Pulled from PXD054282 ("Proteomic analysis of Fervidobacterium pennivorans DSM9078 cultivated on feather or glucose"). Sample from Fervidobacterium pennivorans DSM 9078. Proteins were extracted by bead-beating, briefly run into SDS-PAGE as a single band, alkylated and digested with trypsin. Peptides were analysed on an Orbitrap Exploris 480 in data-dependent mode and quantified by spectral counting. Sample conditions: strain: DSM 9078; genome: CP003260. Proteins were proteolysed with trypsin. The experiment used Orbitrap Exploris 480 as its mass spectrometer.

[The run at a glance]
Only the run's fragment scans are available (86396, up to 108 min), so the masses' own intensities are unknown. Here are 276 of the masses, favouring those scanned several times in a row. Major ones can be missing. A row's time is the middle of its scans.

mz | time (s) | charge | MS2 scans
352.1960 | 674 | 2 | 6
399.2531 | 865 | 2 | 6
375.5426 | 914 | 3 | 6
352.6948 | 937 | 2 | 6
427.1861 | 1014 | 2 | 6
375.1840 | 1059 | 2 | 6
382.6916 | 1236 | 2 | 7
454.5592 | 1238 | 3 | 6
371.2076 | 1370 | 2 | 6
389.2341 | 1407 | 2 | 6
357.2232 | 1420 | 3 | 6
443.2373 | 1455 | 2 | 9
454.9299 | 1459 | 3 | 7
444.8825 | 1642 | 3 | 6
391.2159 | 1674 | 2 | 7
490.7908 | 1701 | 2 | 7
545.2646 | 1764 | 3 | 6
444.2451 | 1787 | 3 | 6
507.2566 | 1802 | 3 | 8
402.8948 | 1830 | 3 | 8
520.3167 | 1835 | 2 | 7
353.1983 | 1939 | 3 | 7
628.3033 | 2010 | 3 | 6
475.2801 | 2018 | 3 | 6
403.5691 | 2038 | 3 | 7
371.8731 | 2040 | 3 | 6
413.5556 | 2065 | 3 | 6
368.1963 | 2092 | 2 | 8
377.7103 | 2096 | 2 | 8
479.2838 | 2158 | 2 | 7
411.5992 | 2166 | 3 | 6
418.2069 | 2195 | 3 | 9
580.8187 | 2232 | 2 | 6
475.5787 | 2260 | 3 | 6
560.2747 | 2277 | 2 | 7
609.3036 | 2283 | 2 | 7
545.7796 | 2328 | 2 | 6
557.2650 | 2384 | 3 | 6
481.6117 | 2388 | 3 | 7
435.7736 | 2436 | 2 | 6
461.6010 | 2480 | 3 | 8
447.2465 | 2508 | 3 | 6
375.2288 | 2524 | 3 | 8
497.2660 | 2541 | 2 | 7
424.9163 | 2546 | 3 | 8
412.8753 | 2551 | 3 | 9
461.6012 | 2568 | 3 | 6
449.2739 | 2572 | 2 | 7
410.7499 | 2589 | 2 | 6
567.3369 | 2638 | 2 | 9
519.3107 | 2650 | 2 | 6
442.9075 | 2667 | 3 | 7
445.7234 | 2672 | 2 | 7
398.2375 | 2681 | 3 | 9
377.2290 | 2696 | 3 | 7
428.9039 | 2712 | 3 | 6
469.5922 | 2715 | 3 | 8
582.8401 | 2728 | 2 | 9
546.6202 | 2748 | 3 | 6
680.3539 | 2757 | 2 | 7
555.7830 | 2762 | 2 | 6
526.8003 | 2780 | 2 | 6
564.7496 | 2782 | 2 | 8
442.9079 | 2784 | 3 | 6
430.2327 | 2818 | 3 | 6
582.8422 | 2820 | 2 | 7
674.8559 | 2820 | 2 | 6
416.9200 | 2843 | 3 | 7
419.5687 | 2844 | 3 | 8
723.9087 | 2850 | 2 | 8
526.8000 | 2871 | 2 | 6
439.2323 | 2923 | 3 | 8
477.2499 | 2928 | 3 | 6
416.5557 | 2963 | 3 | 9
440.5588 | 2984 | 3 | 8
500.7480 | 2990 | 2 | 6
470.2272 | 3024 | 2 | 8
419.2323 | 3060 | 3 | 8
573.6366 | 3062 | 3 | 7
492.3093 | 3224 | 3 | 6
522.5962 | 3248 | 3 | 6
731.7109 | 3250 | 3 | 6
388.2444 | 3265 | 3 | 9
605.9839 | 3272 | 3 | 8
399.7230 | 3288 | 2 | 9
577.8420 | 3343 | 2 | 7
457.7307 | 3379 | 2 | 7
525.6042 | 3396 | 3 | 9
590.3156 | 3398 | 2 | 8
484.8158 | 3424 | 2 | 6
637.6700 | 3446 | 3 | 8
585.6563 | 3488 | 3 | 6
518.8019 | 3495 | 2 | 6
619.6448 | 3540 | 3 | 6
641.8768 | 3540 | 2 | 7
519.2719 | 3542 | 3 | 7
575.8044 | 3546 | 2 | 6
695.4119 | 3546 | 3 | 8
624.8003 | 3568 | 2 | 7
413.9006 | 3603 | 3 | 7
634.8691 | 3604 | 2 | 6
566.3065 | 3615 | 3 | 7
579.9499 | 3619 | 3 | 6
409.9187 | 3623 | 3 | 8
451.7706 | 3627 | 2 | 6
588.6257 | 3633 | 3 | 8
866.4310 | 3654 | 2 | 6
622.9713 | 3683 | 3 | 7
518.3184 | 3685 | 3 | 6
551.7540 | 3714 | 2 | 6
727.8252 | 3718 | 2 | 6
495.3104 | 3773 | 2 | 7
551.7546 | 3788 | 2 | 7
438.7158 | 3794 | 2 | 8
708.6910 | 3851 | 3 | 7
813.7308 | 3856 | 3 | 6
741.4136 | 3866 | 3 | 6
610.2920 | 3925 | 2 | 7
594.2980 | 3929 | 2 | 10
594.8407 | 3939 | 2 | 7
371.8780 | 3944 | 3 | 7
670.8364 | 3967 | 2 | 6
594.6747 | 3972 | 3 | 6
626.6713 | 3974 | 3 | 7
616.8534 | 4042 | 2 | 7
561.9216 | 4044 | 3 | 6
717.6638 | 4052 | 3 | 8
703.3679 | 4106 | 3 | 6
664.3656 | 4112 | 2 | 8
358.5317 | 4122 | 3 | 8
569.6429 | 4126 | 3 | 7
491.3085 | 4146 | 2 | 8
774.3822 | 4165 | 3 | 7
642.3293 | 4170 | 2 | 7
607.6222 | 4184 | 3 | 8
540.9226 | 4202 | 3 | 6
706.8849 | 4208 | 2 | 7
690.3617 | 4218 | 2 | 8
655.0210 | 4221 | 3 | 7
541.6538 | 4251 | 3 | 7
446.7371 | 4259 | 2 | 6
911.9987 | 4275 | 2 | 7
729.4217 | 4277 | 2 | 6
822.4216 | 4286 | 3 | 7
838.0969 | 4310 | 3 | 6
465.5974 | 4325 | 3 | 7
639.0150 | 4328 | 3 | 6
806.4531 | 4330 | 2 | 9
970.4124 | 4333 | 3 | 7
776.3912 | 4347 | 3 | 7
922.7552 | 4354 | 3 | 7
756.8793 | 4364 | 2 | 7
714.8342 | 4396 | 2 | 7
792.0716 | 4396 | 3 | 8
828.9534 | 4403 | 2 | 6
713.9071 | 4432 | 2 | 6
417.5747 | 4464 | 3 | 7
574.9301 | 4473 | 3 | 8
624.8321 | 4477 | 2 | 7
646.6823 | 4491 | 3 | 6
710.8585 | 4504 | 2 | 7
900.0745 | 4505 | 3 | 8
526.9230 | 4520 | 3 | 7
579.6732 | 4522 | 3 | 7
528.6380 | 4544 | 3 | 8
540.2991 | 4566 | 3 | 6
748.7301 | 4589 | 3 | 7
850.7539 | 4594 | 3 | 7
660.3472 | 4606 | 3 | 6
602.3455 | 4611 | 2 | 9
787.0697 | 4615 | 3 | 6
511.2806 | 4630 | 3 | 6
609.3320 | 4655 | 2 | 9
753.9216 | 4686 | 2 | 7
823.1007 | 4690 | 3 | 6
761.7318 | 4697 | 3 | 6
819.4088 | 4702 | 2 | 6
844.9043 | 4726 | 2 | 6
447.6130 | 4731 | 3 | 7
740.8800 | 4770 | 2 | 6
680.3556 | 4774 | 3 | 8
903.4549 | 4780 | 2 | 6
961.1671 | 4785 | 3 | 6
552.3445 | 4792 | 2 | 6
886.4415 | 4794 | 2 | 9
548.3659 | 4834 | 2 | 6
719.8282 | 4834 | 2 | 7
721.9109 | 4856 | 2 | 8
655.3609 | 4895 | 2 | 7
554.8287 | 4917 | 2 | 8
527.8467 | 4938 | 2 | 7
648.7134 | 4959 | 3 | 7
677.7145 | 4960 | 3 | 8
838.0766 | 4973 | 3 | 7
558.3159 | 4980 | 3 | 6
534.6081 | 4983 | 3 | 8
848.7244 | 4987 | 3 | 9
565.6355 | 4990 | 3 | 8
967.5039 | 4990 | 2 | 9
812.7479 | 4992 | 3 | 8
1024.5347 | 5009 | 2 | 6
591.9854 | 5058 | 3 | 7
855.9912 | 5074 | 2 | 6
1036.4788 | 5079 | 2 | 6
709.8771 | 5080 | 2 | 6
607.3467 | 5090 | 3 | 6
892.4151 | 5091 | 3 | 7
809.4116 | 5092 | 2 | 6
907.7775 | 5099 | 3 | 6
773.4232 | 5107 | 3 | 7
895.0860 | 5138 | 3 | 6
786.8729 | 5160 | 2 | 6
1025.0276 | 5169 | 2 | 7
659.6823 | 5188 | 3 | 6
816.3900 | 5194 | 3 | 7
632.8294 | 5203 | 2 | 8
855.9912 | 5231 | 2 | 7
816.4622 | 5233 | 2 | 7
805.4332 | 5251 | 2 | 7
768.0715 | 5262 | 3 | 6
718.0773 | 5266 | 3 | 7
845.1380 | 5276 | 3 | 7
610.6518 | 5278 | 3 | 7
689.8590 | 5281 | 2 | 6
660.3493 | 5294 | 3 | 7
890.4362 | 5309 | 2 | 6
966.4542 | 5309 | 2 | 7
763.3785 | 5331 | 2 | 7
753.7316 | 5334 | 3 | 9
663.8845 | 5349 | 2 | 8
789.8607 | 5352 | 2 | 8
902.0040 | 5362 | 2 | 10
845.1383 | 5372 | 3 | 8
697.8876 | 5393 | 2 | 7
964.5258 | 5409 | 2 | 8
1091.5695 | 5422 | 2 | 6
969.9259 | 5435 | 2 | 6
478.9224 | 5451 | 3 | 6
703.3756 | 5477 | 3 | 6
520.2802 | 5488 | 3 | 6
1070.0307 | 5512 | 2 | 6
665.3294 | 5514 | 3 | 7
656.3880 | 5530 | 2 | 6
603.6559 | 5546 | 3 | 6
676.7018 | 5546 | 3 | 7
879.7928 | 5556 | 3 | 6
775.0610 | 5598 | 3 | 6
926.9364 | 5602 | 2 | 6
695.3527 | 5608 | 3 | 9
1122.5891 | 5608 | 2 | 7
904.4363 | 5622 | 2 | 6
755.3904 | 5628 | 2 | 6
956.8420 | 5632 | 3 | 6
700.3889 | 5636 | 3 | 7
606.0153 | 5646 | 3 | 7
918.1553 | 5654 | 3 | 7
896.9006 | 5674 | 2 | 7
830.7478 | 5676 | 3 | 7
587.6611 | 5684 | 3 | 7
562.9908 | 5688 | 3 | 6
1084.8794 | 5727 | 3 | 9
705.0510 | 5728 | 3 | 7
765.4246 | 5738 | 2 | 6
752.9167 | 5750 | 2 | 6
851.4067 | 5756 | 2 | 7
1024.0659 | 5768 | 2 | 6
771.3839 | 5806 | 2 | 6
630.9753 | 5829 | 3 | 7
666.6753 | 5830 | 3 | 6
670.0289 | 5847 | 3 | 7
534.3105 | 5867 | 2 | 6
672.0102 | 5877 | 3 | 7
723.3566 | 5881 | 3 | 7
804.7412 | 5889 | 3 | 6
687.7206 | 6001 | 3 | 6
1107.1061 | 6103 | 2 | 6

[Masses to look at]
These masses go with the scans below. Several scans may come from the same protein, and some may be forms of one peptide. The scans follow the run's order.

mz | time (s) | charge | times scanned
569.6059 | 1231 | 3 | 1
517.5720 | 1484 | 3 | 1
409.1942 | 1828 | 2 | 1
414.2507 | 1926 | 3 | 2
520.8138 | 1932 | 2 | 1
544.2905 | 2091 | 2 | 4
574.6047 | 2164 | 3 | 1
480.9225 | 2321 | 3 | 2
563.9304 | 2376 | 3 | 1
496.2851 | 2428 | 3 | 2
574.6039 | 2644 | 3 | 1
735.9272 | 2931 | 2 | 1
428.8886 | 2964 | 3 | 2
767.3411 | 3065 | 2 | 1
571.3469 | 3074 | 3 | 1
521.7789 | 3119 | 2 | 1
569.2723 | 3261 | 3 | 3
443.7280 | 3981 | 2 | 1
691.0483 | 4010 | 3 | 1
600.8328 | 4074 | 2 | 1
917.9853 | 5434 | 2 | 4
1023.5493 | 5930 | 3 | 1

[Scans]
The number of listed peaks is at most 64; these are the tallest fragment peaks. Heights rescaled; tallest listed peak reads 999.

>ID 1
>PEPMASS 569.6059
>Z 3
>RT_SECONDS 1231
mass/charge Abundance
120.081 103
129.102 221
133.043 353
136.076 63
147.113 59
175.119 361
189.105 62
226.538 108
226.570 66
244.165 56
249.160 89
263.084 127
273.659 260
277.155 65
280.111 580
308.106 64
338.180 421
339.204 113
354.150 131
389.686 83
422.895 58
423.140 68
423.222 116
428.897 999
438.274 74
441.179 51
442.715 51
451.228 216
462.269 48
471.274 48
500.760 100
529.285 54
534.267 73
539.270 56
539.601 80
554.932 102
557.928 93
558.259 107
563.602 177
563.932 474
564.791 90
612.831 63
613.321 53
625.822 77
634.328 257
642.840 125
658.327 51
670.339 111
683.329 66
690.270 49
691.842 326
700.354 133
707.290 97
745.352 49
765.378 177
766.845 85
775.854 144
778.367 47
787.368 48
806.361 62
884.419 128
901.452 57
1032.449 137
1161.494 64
Identified fragments:
175.12,y1
273.66,y4^2+
338.18,y5^2+
901.45,y7
451.23,y7^2+
500.76,y8^2+
642.84,y10^2+
428.90,y10^3+
700.35,y11^2+
308.11,b2
707.29,b5
354.15,b5^2+
806.36,b6
1032.45,b8
1161.49,b9
766.85,b12^2+
529.29,y4-NH3
658.33,y5-NH3
787.37,y6-NH3
884.42,y7-NH3
442.72,y7-NH3^2+
634.33,y10-NH3^2+
691.84,y11-NH3^2+
765.38,y12-NH3^2+
690.27,b5-NH3
133.04,a1
280.11,a2
778.37,a6
563.60,parent-H2O^3+
563.93,parent-NH3^3+
120.08,F immonium
Suggested sequence: C[+57.0215]FDQRVPEETNRR
Estimated confidence: 99%

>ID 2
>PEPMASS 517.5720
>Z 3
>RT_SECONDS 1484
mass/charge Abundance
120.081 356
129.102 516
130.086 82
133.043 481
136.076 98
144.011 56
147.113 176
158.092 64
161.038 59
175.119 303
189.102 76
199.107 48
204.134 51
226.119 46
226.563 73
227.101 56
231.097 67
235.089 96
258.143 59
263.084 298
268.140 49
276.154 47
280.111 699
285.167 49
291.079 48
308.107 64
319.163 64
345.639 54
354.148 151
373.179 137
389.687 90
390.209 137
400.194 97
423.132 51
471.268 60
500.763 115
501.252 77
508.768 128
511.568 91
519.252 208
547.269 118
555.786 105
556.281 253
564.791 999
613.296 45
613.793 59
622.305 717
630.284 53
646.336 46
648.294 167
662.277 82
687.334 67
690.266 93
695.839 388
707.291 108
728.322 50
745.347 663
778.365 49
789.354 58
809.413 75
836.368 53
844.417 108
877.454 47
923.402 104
Compared with scan 1, this peptide measures about 156.10 Da lighter. Recurring here: that scan's b2, b5, b5^2+ and y1. Moved by the same mass, divided by the ion's charge: scan 1's y7 to 745.35 (y6 here), y7^2+ to 373.18 (y6^2+ here), y10^2+ to 564.79 (y9^2+ here), y11^2+ to 622.31 (y10^2+ here).
Identified fragments:
175.12,y1
390.21,y3
519.25,y4
648.29,y5
745.35,y6
373.18,y6^2+
844.42,y7
500.76,y8^2+
564.79,y9^2+
622.31,y10^2+
695.84,y11^2+
308.11,b2
423.13,b3
707.29,b5
354.15,b5^2+
158.09,y1-NH3
630.28,y5-H2O
728.32,y6-NH3
555.79,y9-H2O^2+
556.28,y9-NH3^2+
613.30,y10-H2O^2+
613.79,y10-NH3^2+
687.33,y11-NH3^2+
690.27,b5-NH3
345.64,b5-NH3^2+
133.04,a1
280.11,a2
511.57,parent-H2O^3+
199.11,int. PE-CO
227.10,int. PE
231.10,int. ET
285.17,int. QR
400.19,int. DQR
120.08,F immonium
Suggested sequence: C[+57.0215]FDQRVPEETNR
Estimated confidence: 99%

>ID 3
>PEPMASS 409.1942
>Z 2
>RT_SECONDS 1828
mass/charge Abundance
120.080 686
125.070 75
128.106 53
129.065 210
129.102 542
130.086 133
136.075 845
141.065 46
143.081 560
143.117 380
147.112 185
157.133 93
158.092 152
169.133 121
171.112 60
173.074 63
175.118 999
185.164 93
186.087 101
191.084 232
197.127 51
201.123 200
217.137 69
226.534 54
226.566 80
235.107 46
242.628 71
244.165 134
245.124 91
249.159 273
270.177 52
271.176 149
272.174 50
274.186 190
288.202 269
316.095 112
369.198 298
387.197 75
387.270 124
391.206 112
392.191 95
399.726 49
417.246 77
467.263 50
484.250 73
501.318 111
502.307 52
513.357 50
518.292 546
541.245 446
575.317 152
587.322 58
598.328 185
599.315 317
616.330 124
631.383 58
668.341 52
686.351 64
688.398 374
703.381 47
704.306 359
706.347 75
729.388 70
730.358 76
Identified fragments: none made
Suggested sequence: no peptide assigned

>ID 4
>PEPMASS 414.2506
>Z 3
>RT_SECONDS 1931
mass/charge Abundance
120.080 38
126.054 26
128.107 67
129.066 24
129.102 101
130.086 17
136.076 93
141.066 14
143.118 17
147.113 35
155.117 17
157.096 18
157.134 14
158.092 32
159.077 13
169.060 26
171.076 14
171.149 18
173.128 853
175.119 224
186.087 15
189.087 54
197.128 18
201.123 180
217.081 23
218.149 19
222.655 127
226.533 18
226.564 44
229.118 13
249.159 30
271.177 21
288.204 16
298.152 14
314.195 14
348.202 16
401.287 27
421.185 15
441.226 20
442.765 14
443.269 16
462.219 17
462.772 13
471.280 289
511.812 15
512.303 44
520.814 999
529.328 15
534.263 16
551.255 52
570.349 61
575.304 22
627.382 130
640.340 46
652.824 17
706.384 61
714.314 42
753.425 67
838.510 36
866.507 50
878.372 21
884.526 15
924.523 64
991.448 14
Identified fragments:
175.12,y1
288.20,y2
401.29,y3
627.38,y5
314.20,y5^2+
884.53,y7
442.77,y7^2+
471.28,y8^2+
520.81,y9^2+
570.35,y10^2+
201.12,b2
158.09,y1-NH3
271.18,y2-NH3
924.52,y8-NH3
511.81,y9-H2O^2+
512.30,y9-NH3^2+
173.13,a2
129.10,int. VG-CO
141.07,int. GT-H2O
157.10,int. VG
159.08,int. GT
Suggested sequence: TVVGTRPEIIR
Estimated confidence: 99%

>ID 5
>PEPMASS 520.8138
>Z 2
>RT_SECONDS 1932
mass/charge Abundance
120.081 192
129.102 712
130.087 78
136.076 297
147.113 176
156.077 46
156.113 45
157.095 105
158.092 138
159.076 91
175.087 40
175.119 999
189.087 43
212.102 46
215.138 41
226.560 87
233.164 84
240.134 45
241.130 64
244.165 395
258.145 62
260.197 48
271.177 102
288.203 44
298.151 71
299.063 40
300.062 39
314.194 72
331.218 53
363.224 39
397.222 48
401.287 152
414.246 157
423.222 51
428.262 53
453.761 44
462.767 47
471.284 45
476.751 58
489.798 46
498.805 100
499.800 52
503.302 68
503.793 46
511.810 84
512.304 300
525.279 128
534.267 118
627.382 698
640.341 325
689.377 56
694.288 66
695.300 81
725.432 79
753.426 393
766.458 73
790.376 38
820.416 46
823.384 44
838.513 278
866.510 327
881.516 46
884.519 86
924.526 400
Relative to scan 4, the neutral mass is about 200.12 Da lighter. Recurring here: scan 4's y1, y2, y3, y5, y5^2+ and y8^2+.
Identified fragments:
175.12,y1
288.20,y2
401.29,y3
627.38,y5
314.19,y5^2+
471.28,y8^2+
157.10,b2
258.15,b3
414.25,b4
640.34,b6
753.43,b7
866.51,b8
158.09,y1-NH3
271.18,y2-NH3
766.46,y6-NH3
924.53,y8-NH3
462.77,y8-NH3^2+
240.13,b3-H2O
397.22,b4-NH3
129.10,a2
725.43,a7
838.51,a8
511.81,parent-H2O^2+
512.30,parent-NH3^2+
159.08,int. GT
Suggested sequence: VGTRPEIIR
Estimated confidence: 99%

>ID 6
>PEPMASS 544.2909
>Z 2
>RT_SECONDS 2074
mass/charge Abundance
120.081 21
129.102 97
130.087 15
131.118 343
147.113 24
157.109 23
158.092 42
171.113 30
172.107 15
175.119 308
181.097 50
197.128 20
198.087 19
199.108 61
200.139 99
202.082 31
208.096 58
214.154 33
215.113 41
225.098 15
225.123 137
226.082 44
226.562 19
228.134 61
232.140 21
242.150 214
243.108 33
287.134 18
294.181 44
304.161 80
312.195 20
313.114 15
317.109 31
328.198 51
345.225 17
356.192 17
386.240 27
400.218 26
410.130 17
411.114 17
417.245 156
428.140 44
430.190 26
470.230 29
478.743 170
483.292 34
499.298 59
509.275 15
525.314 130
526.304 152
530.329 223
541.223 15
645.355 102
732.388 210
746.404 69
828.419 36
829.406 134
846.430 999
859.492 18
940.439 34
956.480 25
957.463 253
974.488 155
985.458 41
Identified fragments:
175.12,y1
304.16,y2
417.25,y3
530.33,y4
645.36,y5
732.39,y6
846.43,y7
974.49,y8
242.15,b2
356.19,b3
157.11,y1-H2O
158.09,y1-NH3
287.13,y2-NH3
400.22,y3-NH3
828.42,y7-H2O
829.41,y7-NH3
956.48,y8-H2O
957.46,y8-NH3
478.74,y8-H2O^2+
225.12,b2-NH3
541.22,b5-NH3
214.15,a2
328.20,a3
202.08,int. NS
215.11,int. QN-CO
243.11,int. QN
317.11,int. NSD
430.19,int. NSDI
Suggested sequence: IQNSDILER
Estimated confidence: 99%

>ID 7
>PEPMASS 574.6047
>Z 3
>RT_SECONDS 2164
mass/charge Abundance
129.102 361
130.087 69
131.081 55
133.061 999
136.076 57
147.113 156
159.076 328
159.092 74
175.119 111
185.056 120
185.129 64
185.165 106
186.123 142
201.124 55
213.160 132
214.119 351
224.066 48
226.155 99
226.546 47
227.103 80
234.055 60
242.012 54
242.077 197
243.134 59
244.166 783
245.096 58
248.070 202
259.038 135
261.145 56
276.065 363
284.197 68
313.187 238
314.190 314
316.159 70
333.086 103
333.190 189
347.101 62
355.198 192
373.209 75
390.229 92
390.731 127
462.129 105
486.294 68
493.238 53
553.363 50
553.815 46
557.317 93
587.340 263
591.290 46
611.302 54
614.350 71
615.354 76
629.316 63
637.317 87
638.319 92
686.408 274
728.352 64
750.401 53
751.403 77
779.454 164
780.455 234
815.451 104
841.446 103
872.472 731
Identified fragments:
147.11,y1
591.29,y5
728.35,y6
159.08,b2
129.10,y1-H2O
130.09,y1-NH3
131.08,a2
136.08,Y immonium
Suggested sequence: TGSPM[+15.9949]YEVIHANMQK
Estimated confidence: 90%
Apparently also in the isolation window: DC[+57.0215]GEVTLEPK [z=2] - y2 244.17, b2 276.07, b3 333.09, y3 373.21, b4 462.13, y4 486.29, y5 587.34, y6 686.41, y7 815.45, y8 872.47

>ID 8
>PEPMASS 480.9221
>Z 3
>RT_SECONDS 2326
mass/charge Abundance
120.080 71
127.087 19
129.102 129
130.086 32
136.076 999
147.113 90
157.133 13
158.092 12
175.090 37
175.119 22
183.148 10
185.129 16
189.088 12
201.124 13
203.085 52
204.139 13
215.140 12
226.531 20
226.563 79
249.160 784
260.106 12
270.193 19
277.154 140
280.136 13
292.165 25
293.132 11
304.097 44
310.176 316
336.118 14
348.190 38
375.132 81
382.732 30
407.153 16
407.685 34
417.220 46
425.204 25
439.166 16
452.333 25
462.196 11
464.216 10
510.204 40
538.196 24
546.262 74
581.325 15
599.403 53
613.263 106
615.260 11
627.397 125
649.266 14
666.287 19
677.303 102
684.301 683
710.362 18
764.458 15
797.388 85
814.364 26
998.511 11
Identified fragments:
175.12,y1
417.22,y4
546.26,y5
677.30,y6
814.36,y7
407.69,y7^2+
270.19,b2
627.40,b5
764.46,b6
382.73,b6^2+
158.09,y1-NH3
127.09,b2-NH3^2+
599.40,a5
120.08,F immonium
Suggested sequence: RIPIFHMEAGNR
Estimated confidence: 90%
Apparently also in the isolation window: YIAMGDYK [z=2] - y1 147.11, b2 277.15, y2 310.18, b3 348.19, y3 425.20, y5 613.26, y6 684.30, y7 797.39

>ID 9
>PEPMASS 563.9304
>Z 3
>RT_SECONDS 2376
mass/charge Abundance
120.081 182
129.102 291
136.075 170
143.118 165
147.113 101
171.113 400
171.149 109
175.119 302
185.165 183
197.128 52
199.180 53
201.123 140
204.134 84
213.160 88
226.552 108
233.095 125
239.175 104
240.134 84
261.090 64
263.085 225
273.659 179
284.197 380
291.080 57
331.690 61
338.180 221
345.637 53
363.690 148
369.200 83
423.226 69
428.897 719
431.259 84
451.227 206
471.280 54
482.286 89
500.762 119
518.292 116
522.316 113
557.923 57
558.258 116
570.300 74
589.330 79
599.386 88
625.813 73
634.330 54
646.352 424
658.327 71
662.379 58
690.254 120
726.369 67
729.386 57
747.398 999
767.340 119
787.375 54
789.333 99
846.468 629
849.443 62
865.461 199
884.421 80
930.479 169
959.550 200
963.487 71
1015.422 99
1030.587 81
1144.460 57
Relative to scan 1, the neutral mass is about 17.03 Da lighter. Shared peaks include that scan's y1, y4^2+, y5^2+, y7^2+, y8^2+ and y10^3+. Moved by the same mass, divided by the ion's charge: that scan's b2 to 291.08, b5^2+ to 345.64, b6 to 789.33, b8 to 1015.42, b9 to 1144.46.
Identified fragments:
175.12,y1
273.66,y4^2+
338.18,y5^2+
451.23,y7^2+
500.76,y8^2+
428.90,y10^3+
291.08,b2
345.64,b5^2+
789.33,b6
1015.42,b8
1144.46,b9
658.33,y5-NH3
787.38,y6-NH3
884.42,y7-NH3
570.30,y9-NH3^2+
634.33,y10-NH3^2+
263.09,a2
557.92,parent-H2O^3+
558.26,parent-NH3^3+
120.08,F immonium
Suggested sequence: C[+39.9949]FDQRVPEETNRR
Estimated confidence: 75%

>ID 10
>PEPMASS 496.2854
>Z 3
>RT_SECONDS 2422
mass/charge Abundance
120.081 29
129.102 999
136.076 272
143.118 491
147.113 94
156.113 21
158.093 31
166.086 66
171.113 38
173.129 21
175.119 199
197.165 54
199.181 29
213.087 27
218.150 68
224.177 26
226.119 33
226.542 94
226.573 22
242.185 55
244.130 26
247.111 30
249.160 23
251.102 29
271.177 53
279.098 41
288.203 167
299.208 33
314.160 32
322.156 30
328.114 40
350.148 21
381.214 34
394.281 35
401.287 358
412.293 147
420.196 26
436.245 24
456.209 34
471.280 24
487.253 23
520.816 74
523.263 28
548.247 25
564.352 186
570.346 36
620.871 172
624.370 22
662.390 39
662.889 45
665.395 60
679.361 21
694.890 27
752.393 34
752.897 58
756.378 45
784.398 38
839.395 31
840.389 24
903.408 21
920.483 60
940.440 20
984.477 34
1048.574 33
Relative to scan 4, the neutral mass is about 246.10 Da heavier. Recurring here: scan 4's y1, y2, y3, y8^2+, y9^2+ and y10^2+.
Identified fragments:
175.12,y1
288.20,y2
401.29,y3
471.28,y8^2+
520.82,y9^2+
570.35,y10^2+
620.87,y11^2+
247.11,b2
158.09,y1-NH3
271.18,y2-NH3
Suggested sequence: VM[+15.9949]TVVGTRPEIIR
Estimated confidence: 99%

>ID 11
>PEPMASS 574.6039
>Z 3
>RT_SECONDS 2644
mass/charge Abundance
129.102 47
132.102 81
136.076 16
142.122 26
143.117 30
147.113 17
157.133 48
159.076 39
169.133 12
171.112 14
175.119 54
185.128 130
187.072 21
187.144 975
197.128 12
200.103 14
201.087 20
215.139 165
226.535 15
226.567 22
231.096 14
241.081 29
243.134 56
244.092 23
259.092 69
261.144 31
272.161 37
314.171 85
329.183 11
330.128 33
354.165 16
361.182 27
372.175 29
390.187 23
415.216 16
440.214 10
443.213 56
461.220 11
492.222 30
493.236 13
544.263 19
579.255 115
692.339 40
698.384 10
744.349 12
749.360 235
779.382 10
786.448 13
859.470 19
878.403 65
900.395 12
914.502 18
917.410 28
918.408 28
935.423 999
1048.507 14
Identified fragments:
147.11,y1
744.35,y6
159.08,b2
129.10,y1-H2O
136.08,Y immonium
Suggested sequence: TGSPMYEVIHANM[+15.9949]QK
Estimated confidence: 55%
Apparently also in the isolation window: TIGEGLSMGER [z=2] - y1 175.12, b2 215.14, b3 272.16, y3 361.18, y4 492.22, y5 579.26, y6 692.34, y7 749.36, y8 878.40, y9 935.42, y10 1048.51

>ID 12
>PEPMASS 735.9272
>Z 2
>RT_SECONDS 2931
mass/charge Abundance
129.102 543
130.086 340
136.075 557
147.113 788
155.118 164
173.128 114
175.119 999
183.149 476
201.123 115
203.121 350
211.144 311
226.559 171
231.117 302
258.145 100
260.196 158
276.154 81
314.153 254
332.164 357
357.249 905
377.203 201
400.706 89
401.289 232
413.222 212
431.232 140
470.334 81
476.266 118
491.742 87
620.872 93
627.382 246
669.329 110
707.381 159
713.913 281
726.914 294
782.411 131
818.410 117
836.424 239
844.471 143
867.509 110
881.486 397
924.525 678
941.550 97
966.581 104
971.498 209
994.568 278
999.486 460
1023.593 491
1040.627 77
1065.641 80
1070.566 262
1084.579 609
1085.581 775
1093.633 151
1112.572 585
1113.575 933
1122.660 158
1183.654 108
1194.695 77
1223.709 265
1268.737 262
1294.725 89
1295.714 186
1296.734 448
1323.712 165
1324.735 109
Compared with scan 10, this peptide measures about 15.99 Da lighter. Recurring here: scan 10's y1, y3 and y11^2+. Shifted by that mass: that scan's b2 to 231.12.
Identified fragments:
175.12,y1
401.29,y3
627.38,y5
941.55,y8
1040.63,y9
620.87,y11^2+
231.12,b2
332.16,b3
431.23,b4
844.47,b8
1070.57,b10
1183.65,b11
1296.73,b12
867.51,y7-NH3
924.53,y8-NH3
1023.59,y9-NH3
1122.66,y10-NH3
1223.71,y11-NH3
314.15,b3-H2O
413.22,b4-H2O
203.12,a2
1268.74,a12
258.15,int. VGT
Suggested sequence: VMTVVGTRPEIIR
Estimated confidence: 99%

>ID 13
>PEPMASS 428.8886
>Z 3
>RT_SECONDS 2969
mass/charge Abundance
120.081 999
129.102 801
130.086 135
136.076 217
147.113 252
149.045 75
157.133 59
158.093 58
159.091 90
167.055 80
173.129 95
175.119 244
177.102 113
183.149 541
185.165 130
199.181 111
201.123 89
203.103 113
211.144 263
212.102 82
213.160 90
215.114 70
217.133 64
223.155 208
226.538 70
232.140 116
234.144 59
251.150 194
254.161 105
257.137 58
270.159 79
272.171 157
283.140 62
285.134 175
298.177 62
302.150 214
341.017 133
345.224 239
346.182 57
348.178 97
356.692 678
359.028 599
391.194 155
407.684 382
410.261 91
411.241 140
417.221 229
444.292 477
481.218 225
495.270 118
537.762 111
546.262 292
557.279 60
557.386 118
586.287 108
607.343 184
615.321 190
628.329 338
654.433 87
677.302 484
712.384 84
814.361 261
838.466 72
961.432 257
Against scan 8, this peptide measures about 156.10 Da lighter. Shared peaks include that scan's y1, y4, y5, y6, y7 and y7^2+.
Identified fragments:
175.12,y1
346.18,y3
417.22,y4
546.26,y5
677.30,y6
814.36,y7
407.68,y7^2+
961.43,y8
481.22,y8^2+
537.76,y9^2+
586.29,y10^2+
391.19,y10^3+
211.14,b2
158.09,y1-NH3
183.15,a2
495.27,int. PIFH
120.08,F immonium
Suggested sequence: IPIFHMEAGNR
Estimated confidence: 98%
Apparently also in the isolation window: KGELEAPIVIGR [z=3] - y2 232.14, y3 345.22, y4 444.29, b6 628.33, y6 654.43, b8 838.47

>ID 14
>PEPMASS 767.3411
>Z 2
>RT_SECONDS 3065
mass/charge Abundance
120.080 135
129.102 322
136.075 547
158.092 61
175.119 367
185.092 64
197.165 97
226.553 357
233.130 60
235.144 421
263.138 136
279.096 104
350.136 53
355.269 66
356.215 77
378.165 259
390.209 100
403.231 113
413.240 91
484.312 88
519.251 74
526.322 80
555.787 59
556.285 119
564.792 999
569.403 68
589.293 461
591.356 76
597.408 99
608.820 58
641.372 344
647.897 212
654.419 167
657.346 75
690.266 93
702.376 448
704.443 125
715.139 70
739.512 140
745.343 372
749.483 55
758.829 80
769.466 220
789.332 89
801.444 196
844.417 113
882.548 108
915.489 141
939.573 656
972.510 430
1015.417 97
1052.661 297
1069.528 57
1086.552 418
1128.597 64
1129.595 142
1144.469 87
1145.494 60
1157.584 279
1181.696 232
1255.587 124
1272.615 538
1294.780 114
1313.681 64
Against scan 2, the neutral mass is about 17.03 Da lighter. The peaks in common include that scan's y1, y3, y4, y6, y7 and y9^2+. Shifted by that mass: scan 2's b5 to 690.27.
Identified fragments:
175.12,y1
390.21,y3
519.25,y4
745.34,y6
844.42,y7
564.79,y9^2+
690.27,b5
789.33,b6
1015.42,b8
1144.47,b9
158.09,y1-NH3
555.79,y9-H2O^2+
758.83,parent-NH3^2+
120.08,F immonium
Suggested sequence: C[+39.9949]FDQRVPEETNR
Estimated confidence: 70%

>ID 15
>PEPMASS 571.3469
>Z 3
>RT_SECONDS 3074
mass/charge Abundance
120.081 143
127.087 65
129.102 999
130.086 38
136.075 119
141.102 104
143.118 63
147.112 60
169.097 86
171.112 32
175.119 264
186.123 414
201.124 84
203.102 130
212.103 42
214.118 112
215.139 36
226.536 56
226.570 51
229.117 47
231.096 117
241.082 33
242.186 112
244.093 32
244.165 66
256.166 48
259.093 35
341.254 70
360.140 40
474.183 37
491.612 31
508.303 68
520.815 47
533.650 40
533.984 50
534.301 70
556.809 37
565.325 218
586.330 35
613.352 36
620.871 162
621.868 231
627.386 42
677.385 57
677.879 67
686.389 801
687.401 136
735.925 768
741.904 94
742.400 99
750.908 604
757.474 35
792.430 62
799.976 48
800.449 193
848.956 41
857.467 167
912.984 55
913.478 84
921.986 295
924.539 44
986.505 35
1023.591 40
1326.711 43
Compared with scan 12, this peptide measures about 241.18 Da heavier. Recurring here: that scan's y1, y5 and y11^2+.
Identified fragments:
175.12,y1
627.39,y5
520.82,y9^2+
620.87,y11^2+
686.39,y12^2+
735.93,y13^2+
799.98,y14^2+
533.65,y14^3+
242.19,b2
341.25,b3
1023.59,y9-NH3
677.39,y12-H2O^2+
677.88,y12-NH3^2+
256.17,int. VVG
533.98,y14^3+ M+1
Suggested sequence: LKVMTVVGTRPEIIR
Estimated confidence: 99%

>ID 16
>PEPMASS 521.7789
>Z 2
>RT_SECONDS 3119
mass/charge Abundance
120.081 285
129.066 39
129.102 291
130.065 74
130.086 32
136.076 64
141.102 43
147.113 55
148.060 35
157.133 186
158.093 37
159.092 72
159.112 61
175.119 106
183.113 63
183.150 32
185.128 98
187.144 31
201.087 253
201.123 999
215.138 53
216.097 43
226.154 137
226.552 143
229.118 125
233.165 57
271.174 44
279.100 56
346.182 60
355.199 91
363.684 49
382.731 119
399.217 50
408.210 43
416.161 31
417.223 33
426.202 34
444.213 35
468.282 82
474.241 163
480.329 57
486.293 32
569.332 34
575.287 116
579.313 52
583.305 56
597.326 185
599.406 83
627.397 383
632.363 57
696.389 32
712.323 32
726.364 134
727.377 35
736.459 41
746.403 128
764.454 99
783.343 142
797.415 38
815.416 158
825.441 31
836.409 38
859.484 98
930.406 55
Relative to scan 8, this peptide measures about 398.20 Da lighter. The peaks in common include that scan's b5, b6 and b6^2+. Moved by the same mass: that scan's y5 to 148.06 (y1 here), y6 to 279.10 (y2 here), y7 to 416.16 (y3 here).
Identified fragments:
148.06,y1
279.10,y2
416.16,y3
480.33,b4
627.40,b5
764.45,b6
382.73,b6^2+
599.41,a5
736.46,a6
120.08,F immonium
Suggested sequence: RIPIFHME
Estimated confidence: 90%

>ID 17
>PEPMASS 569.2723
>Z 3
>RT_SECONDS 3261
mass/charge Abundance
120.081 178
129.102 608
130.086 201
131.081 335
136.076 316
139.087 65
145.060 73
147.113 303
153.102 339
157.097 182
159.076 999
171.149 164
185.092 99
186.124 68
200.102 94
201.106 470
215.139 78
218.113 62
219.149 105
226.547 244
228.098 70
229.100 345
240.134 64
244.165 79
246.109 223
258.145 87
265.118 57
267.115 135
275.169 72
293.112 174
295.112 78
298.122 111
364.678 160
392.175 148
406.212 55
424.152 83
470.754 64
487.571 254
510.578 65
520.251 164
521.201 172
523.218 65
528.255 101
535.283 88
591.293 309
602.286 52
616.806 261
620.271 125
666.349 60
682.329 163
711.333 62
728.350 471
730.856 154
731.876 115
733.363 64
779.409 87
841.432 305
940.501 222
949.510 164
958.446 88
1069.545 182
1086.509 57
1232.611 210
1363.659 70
Compared with scan 7, the neutral mass is about 16.00 Da lighter. The peaks in common include scan 7's b2, y1, y5 and y6.
Identified fragments:
147.11,y1
275.17,y2
406.21,y3
520.25,y4
591.29,y5
728.35,y6
364.68,y6^2+
841.43,y7
940.50,y8
470.75,y8^2+
1069.55,y9
535.28,y9^2+
1232.61,y10
616.81,y10^2+
1363.66,y11
682.33,y11^2+
730.86,y12^2+
487.57,y12^3+
159.08,b2
246.11,b3
129.10,y1-H2O
130.09,y1-NH3
258.15,y2-NH3
711.33,y6-NH3
228.10,b3-H2O
131.08,a2
218.11,a3
145.06,int. GS
157.10,int. SP-CO
185.09,int. SP
201.11,int. PM-CO
229.10,int. PM
265.12,int. YE-CO
267.12,int. MY-CO
293.11,int. YE
295.11,int. MY
424.15,int. MYE
523.22,int. MYEV
620.27,int. PMYEV
733.36,int. PMYEVI
136.08,Y immonium
Suggested sequence: TGSPMYEVIHANMQK
Estimated confidence: 99%

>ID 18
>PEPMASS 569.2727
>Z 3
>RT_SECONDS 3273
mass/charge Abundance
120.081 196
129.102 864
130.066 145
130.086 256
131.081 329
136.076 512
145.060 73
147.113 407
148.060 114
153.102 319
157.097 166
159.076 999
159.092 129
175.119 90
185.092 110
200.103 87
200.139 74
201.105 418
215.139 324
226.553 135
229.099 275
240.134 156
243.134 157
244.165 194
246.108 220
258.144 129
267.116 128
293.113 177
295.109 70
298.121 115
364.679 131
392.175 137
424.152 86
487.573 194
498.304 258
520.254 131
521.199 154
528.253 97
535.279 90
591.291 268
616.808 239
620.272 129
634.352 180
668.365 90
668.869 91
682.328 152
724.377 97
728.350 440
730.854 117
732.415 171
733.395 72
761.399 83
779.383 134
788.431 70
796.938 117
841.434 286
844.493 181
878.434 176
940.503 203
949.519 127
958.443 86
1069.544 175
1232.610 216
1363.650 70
Same precursor as scan 17 and at about the same time. The peaks in common include that scan's y9, y9^2+, y10, y10^2+, y11, y11^2+, y12^2+ and y12^3+.
Identified fragments:
147.11,y1
520.25,y4
591.29,y5
728.35,y6
364.68,y6^2+
841.43,y7
940.50,y8
1069.54,y9
535.28,y9^2+
1232.61,y10
616.81,y10^2+
1363.65,y11
682.33,y11^2+
730.85,y12^2+
487.57,y12^3+
159.08,b2
246.11,b3
129.10,y1-H2O
130.09,y1-NH3
258.14,y2-NH3
131.08,a2
145.06,int. GS
157.10,int. SP-CO
185.09,int. SP
201.11,int. PM-CO
229.10,int. PM
267.12,int. MY-CO
293.11,int. YE
295.11,int. MY
424.15,int. MYE
620.27,int. PMYEV
136.08,Y immonium
Suggested sequence: TGSPMYEVIHANMQK
Estimated confidence: 99%

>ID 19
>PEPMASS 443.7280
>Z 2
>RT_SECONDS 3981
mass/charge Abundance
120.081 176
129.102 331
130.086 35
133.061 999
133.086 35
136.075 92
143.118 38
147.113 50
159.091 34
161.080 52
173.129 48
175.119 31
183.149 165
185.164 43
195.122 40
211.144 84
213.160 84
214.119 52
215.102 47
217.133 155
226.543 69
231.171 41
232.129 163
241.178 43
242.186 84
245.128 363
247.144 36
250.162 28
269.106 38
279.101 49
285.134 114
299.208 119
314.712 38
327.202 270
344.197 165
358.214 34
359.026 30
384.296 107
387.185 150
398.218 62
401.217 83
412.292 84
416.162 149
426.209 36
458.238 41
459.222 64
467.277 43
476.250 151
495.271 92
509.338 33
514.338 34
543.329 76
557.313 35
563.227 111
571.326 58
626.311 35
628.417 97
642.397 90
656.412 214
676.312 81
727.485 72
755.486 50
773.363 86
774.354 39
Compared with scan 13, the neutral mass is about 398.20 Da lighter. The peaks in common include that scan's b2. Shifted by that mass, divided by the ion's charge: scan 13's y6 to 279.10 (y2 here), y7 to 416.16 (y3 here), y8 to 563.23 (y4 here), y10^2+ to 387.19 (y6^2+ here).
Identified fragments:
279.10,y2
416.16,y3
563.23,y4
676.31,y5
773.36,y6
387.19,y6^2+
211.14,b2
183.15,a2
120.08,F immonium
Suggested sequence: IPIFHME
Estimated confidence: 80%

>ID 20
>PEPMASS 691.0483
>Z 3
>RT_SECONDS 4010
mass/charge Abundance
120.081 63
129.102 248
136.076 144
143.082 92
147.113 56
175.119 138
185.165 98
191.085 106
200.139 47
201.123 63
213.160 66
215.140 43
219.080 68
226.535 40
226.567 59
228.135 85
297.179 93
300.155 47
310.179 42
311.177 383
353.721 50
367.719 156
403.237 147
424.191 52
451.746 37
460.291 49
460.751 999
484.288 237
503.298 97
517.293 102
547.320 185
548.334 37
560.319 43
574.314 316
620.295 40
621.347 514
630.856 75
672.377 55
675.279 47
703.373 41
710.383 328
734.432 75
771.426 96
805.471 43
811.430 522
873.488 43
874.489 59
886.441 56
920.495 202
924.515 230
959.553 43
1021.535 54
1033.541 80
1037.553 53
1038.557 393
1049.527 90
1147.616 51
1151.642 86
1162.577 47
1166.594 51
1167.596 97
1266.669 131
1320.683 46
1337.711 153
Identified fragments:
175.12,y1
460.29,y4
547.32,y5
710.38,y6
811.43,y7
924.52,y8
1038.56,y9
1151.64,y10
1266.67,y11
1337.71,y12
484.29,b4
621.35,b5
311.18,b5^2+
734.43,b6
367.72,b6^2+
805.47,b7
403.24,b7^2+
920.50,b8
460.75,b8^2+
517.29,b9^2+
1147.62,b10
574.31,b10^2+
630.86,b11^2+
1021.54,y9-NH3
1320.68,y12-NH3
451.75,b8-H2O^2+
672.38,b12-H2O^2+
185.17,int. IV-CO
200.14,int. IN-CO
213.16,int. IV
215.14,int. LT
228.14,int. IN
300.16,int. IAD
136.08,Y immonium
Suggested sequence: RIVDHIADINLTYSTIAR
Estimated confidence: 99%

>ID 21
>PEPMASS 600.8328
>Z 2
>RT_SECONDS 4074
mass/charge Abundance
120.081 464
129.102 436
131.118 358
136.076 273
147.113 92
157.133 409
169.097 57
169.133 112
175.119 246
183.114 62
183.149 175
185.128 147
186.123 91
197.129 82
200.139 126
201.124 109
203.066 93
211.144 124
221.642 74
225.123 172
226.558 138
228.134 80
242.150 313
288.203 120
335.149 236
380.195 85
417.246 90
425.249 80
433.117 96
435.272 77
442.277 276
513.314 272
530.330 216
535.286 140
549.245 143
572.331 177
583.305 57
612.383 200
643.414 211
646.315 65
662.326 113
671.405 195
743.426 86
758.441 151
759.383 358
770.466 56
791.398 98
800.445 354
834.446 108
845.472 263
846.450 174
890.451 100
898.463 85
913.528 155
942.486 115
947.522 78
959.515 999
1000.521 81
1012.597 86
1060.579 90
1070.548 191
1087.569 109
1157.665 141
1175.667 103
Relative to scan 6, the neutral mass is about 113.08 Da heavier. Recurring here: that scan's b2. Shifted by that mass: scan 6's y1 to 288.20 (y2 here), y2 to 417.25 (y3 here), y3 to 530.33 (y4 here), y4 to 643.41 (y5 here), y5 to 758.44 (y6 here).
Identified fragments:
288.20,y2
417.25,y3
530.33,y4
643.41,y5
758.44,y6
845.47,y7
959.52,y8
1087.57,y9
242.15,b2
535.29,b9^2+
942.49,y8-NH3
1070.55,y9-NH3
225.12,b2-NH3
Suggested sequence: IQNSDILERL
Estimated confidence: 99%

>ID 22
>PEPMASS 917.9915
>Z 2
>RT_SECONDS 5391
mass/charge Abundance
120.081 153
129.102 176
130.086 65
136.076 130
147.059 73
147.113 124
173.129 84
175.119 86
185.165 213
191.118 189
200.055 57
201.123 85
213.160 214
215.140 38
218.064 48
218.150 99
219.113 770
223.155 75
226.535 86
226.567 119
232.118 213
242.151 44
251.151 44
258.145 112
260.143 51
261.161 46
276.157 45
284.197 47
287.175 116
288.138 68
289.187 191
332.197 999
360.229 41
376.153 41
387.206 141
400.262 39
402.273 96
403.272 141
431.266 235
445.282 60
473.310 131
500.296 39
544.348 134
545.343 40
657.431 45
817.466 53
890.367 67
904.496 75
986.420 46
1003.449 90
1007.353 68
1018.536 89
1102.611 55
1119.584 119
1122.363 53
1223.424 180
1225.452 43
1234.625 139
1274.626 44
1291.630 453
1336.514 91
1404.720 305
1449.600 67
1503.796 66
Identified fragments:
147.11,y1
218.15,y2
289.19,y3
402.27,y4
473.31,y5
657.43,y7
817.47,y8
904.50,y9
1119.58,y11
1234.63,y12
1404.72,y14
1503.80,y15
219.11,b2
332.20,b3
431.27,b4
544.35,b5
1018.54,b10
1291.63,b12
129.10,y1-H2O
130.09,y1-NH3
201.12,y2-NH3
1274.63,b12-NH3
191.12,a2
403.27,a4
185.17,int. LV-CO
213.16,int. LV
261.16,int. FL
360.23,int. FLV
120.08,F immonium
Suggested sequence: AFLVLGDTNSC[+57.0215]LAAIAAK
Estimated confidence: 99%

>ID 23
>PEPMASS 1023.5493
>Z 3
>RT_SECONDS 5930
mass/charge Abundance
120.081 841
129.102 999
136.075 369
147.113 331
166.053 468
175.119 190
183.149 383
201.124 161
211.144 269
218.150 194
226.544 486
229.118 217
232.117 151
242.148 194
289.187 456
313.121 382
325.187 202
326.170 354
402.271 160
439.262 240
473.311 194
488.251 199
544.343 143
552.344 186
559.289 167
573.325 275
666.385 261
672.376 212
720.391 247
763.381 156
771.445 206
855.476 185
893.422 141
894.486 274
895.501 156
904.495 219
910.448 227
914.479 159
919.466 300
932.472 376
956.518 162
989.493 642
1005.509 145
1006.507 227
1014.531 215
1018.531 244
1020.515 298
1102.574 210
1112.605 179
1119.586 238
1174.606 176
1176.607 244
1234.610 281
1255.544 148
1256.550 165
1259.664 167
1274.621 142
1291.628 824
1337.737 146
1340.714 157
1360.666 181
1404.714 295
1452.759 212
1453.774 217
Relative to scan 22, this peptide measures about 1233.66 Da heavier. The peaks in common include scan 22's y2, y3, y4, y5, y9, y11, y12 and y14. Shifted by that mass: scan 22's b2 to 1452.76 (b13 here).
Identified fragments:
147.11,y1
218.15,y2
289.19,y3
402.27,y4
473.31,y5
544.34,y6
904.50,y9
1018.53,y10
1119.59,y11
1234.61,y12
1291.63,y13
1404.71,y14
229.12,b2
326.17,b3
439.26,b4
552.34,b5
666.39,b6
894.49,b8
1452.76,b13
129.10,y1-H2O
1102.57,y11-NH3
1274.62,y13-NH3
201.12,a2
120.08,F immonium
1453.77,b13 M+1
Suggested sequence: IDPILNEVKPDAFLVLGDTNSC[+57.0215]LAAIAAK
Estimated confidence: 99%

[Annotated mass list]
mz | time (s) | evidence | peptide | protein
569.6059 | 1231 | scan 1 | C[+57.0215]FDQRVPEETNRR | UDP-N-acetylglucosamine 2-epimerase (H9U9S5)
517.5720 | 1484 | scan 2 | C[+57.0215]FDQRVPEETNR | UDP-N-acetylglucosamine 2-epimerase (H9U9S5)
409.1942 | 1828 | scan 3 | unassigned | -
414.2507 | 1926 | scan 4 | TVVGTRPEIIR | UDP-N-acetylglucosamine 2-epimerase (H9U9S5)
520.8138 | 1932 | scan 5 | VGTRPEIIR | UDP-N-acetylglucosamine 2-epimerase (H9U9S5)
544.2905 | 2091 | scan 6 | IQNSDILER | UDP-N-acetylglucosamine 2-epimerase (H9U9S5)
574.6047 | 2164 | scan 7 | TGSPM[+15.9949]YEVIHANMQK | UDP-N-acetylglucosamine 2-epimerase (H9U9S5)
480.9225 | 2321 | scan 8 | RIPIFHMEAGNR | UDP-N-acetylglucosamine 2-epimerase (H9U9S5)
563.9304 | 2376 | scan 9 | C[+39.9949]FDQRVPEETNRR (uncertain) | UDP-N-acetylglucosamine 2-epimerase (H9U9S5), if the peptide is right
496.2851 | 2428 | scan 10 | VM[+15.9949]TVVGTRPEIIR | UDP-N-acetylglucosamine 2-epimerase (H9U9S5)
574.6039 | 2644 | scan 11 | TGSPMYEVIHANM[+15.9949]QK (uncertain) | UDP-N-acetylglucosamine 2-epimerase (H9U9S5), if the peptide is right
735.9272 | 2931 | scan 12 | VMTVVGTRPEIIR | UDP-N-acetylglucosamine 2-epimerase (H9U9S5)
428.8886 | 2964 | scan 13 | IPIFHMEAGNR | UDP-N-acetylglucosamine 2-epimerase (H9U9S5)
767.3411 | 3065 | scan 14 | C[+39.9949]FDQRVPEETNR (uncertain) | UDP-N-acetylglucosamine 2-epimerase (H9U9S5), if the peptide is right
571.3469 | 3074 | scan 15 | LKVMTVVGTRPEIIR | UDP-N-acetylglucosamine 2-epimerase (H9U9S5)
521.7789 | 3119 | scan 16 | RIPIFHME | UDP-N-acetylglucosamine 2-epimerase (H9U9S5)
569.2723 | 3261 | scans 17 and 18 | TGSPMYEVIHANMQK | UDP-N-acetylglucosamine 2-epimerase (H9U9S5)
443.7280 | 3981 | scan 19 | IPIFHME (uncertain) | UDP-N-acetylglucosamine 2-epimerase (H9U9S5), if the peptide is right
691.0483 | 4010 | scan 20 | RIVDHIADINLTYSTIAR | UDP-N-acetylglucosamine 2-epimerase (H9U9S5)
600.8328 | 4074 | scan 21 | IQNSDILERL | UDP-N-acetylglucosamine 2-epimerase (H9U9S5)
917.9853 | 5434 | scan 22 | AFLVLGDTNSC[+57.0215]LAAIAAK | UDP-N-acetylglucosamine 2-epimerase (H9U9S5)
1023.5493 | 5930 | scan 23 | IDPILNEVKPDAFLVLGDTNSC[+57.0215]LAAIAAK | UDP-N-acetylglucosamine 2-epimerase (H9U9S5)

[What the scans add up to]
- Scans 1, 2, 4, 5, 6, 7, 8, 10, 12, 13, 15, 16, 17, 18, 20, 21, 22 and 23: 15 peptides of UDP-N-acetylglucosamine 2-epimerase (Ferpe_0106, H9U9S5). These scans cover residues 4-18, 82-110, 113-154 and 170-194 of its 375 residues. Scans 9, 11, 14 and 19 may belong here too.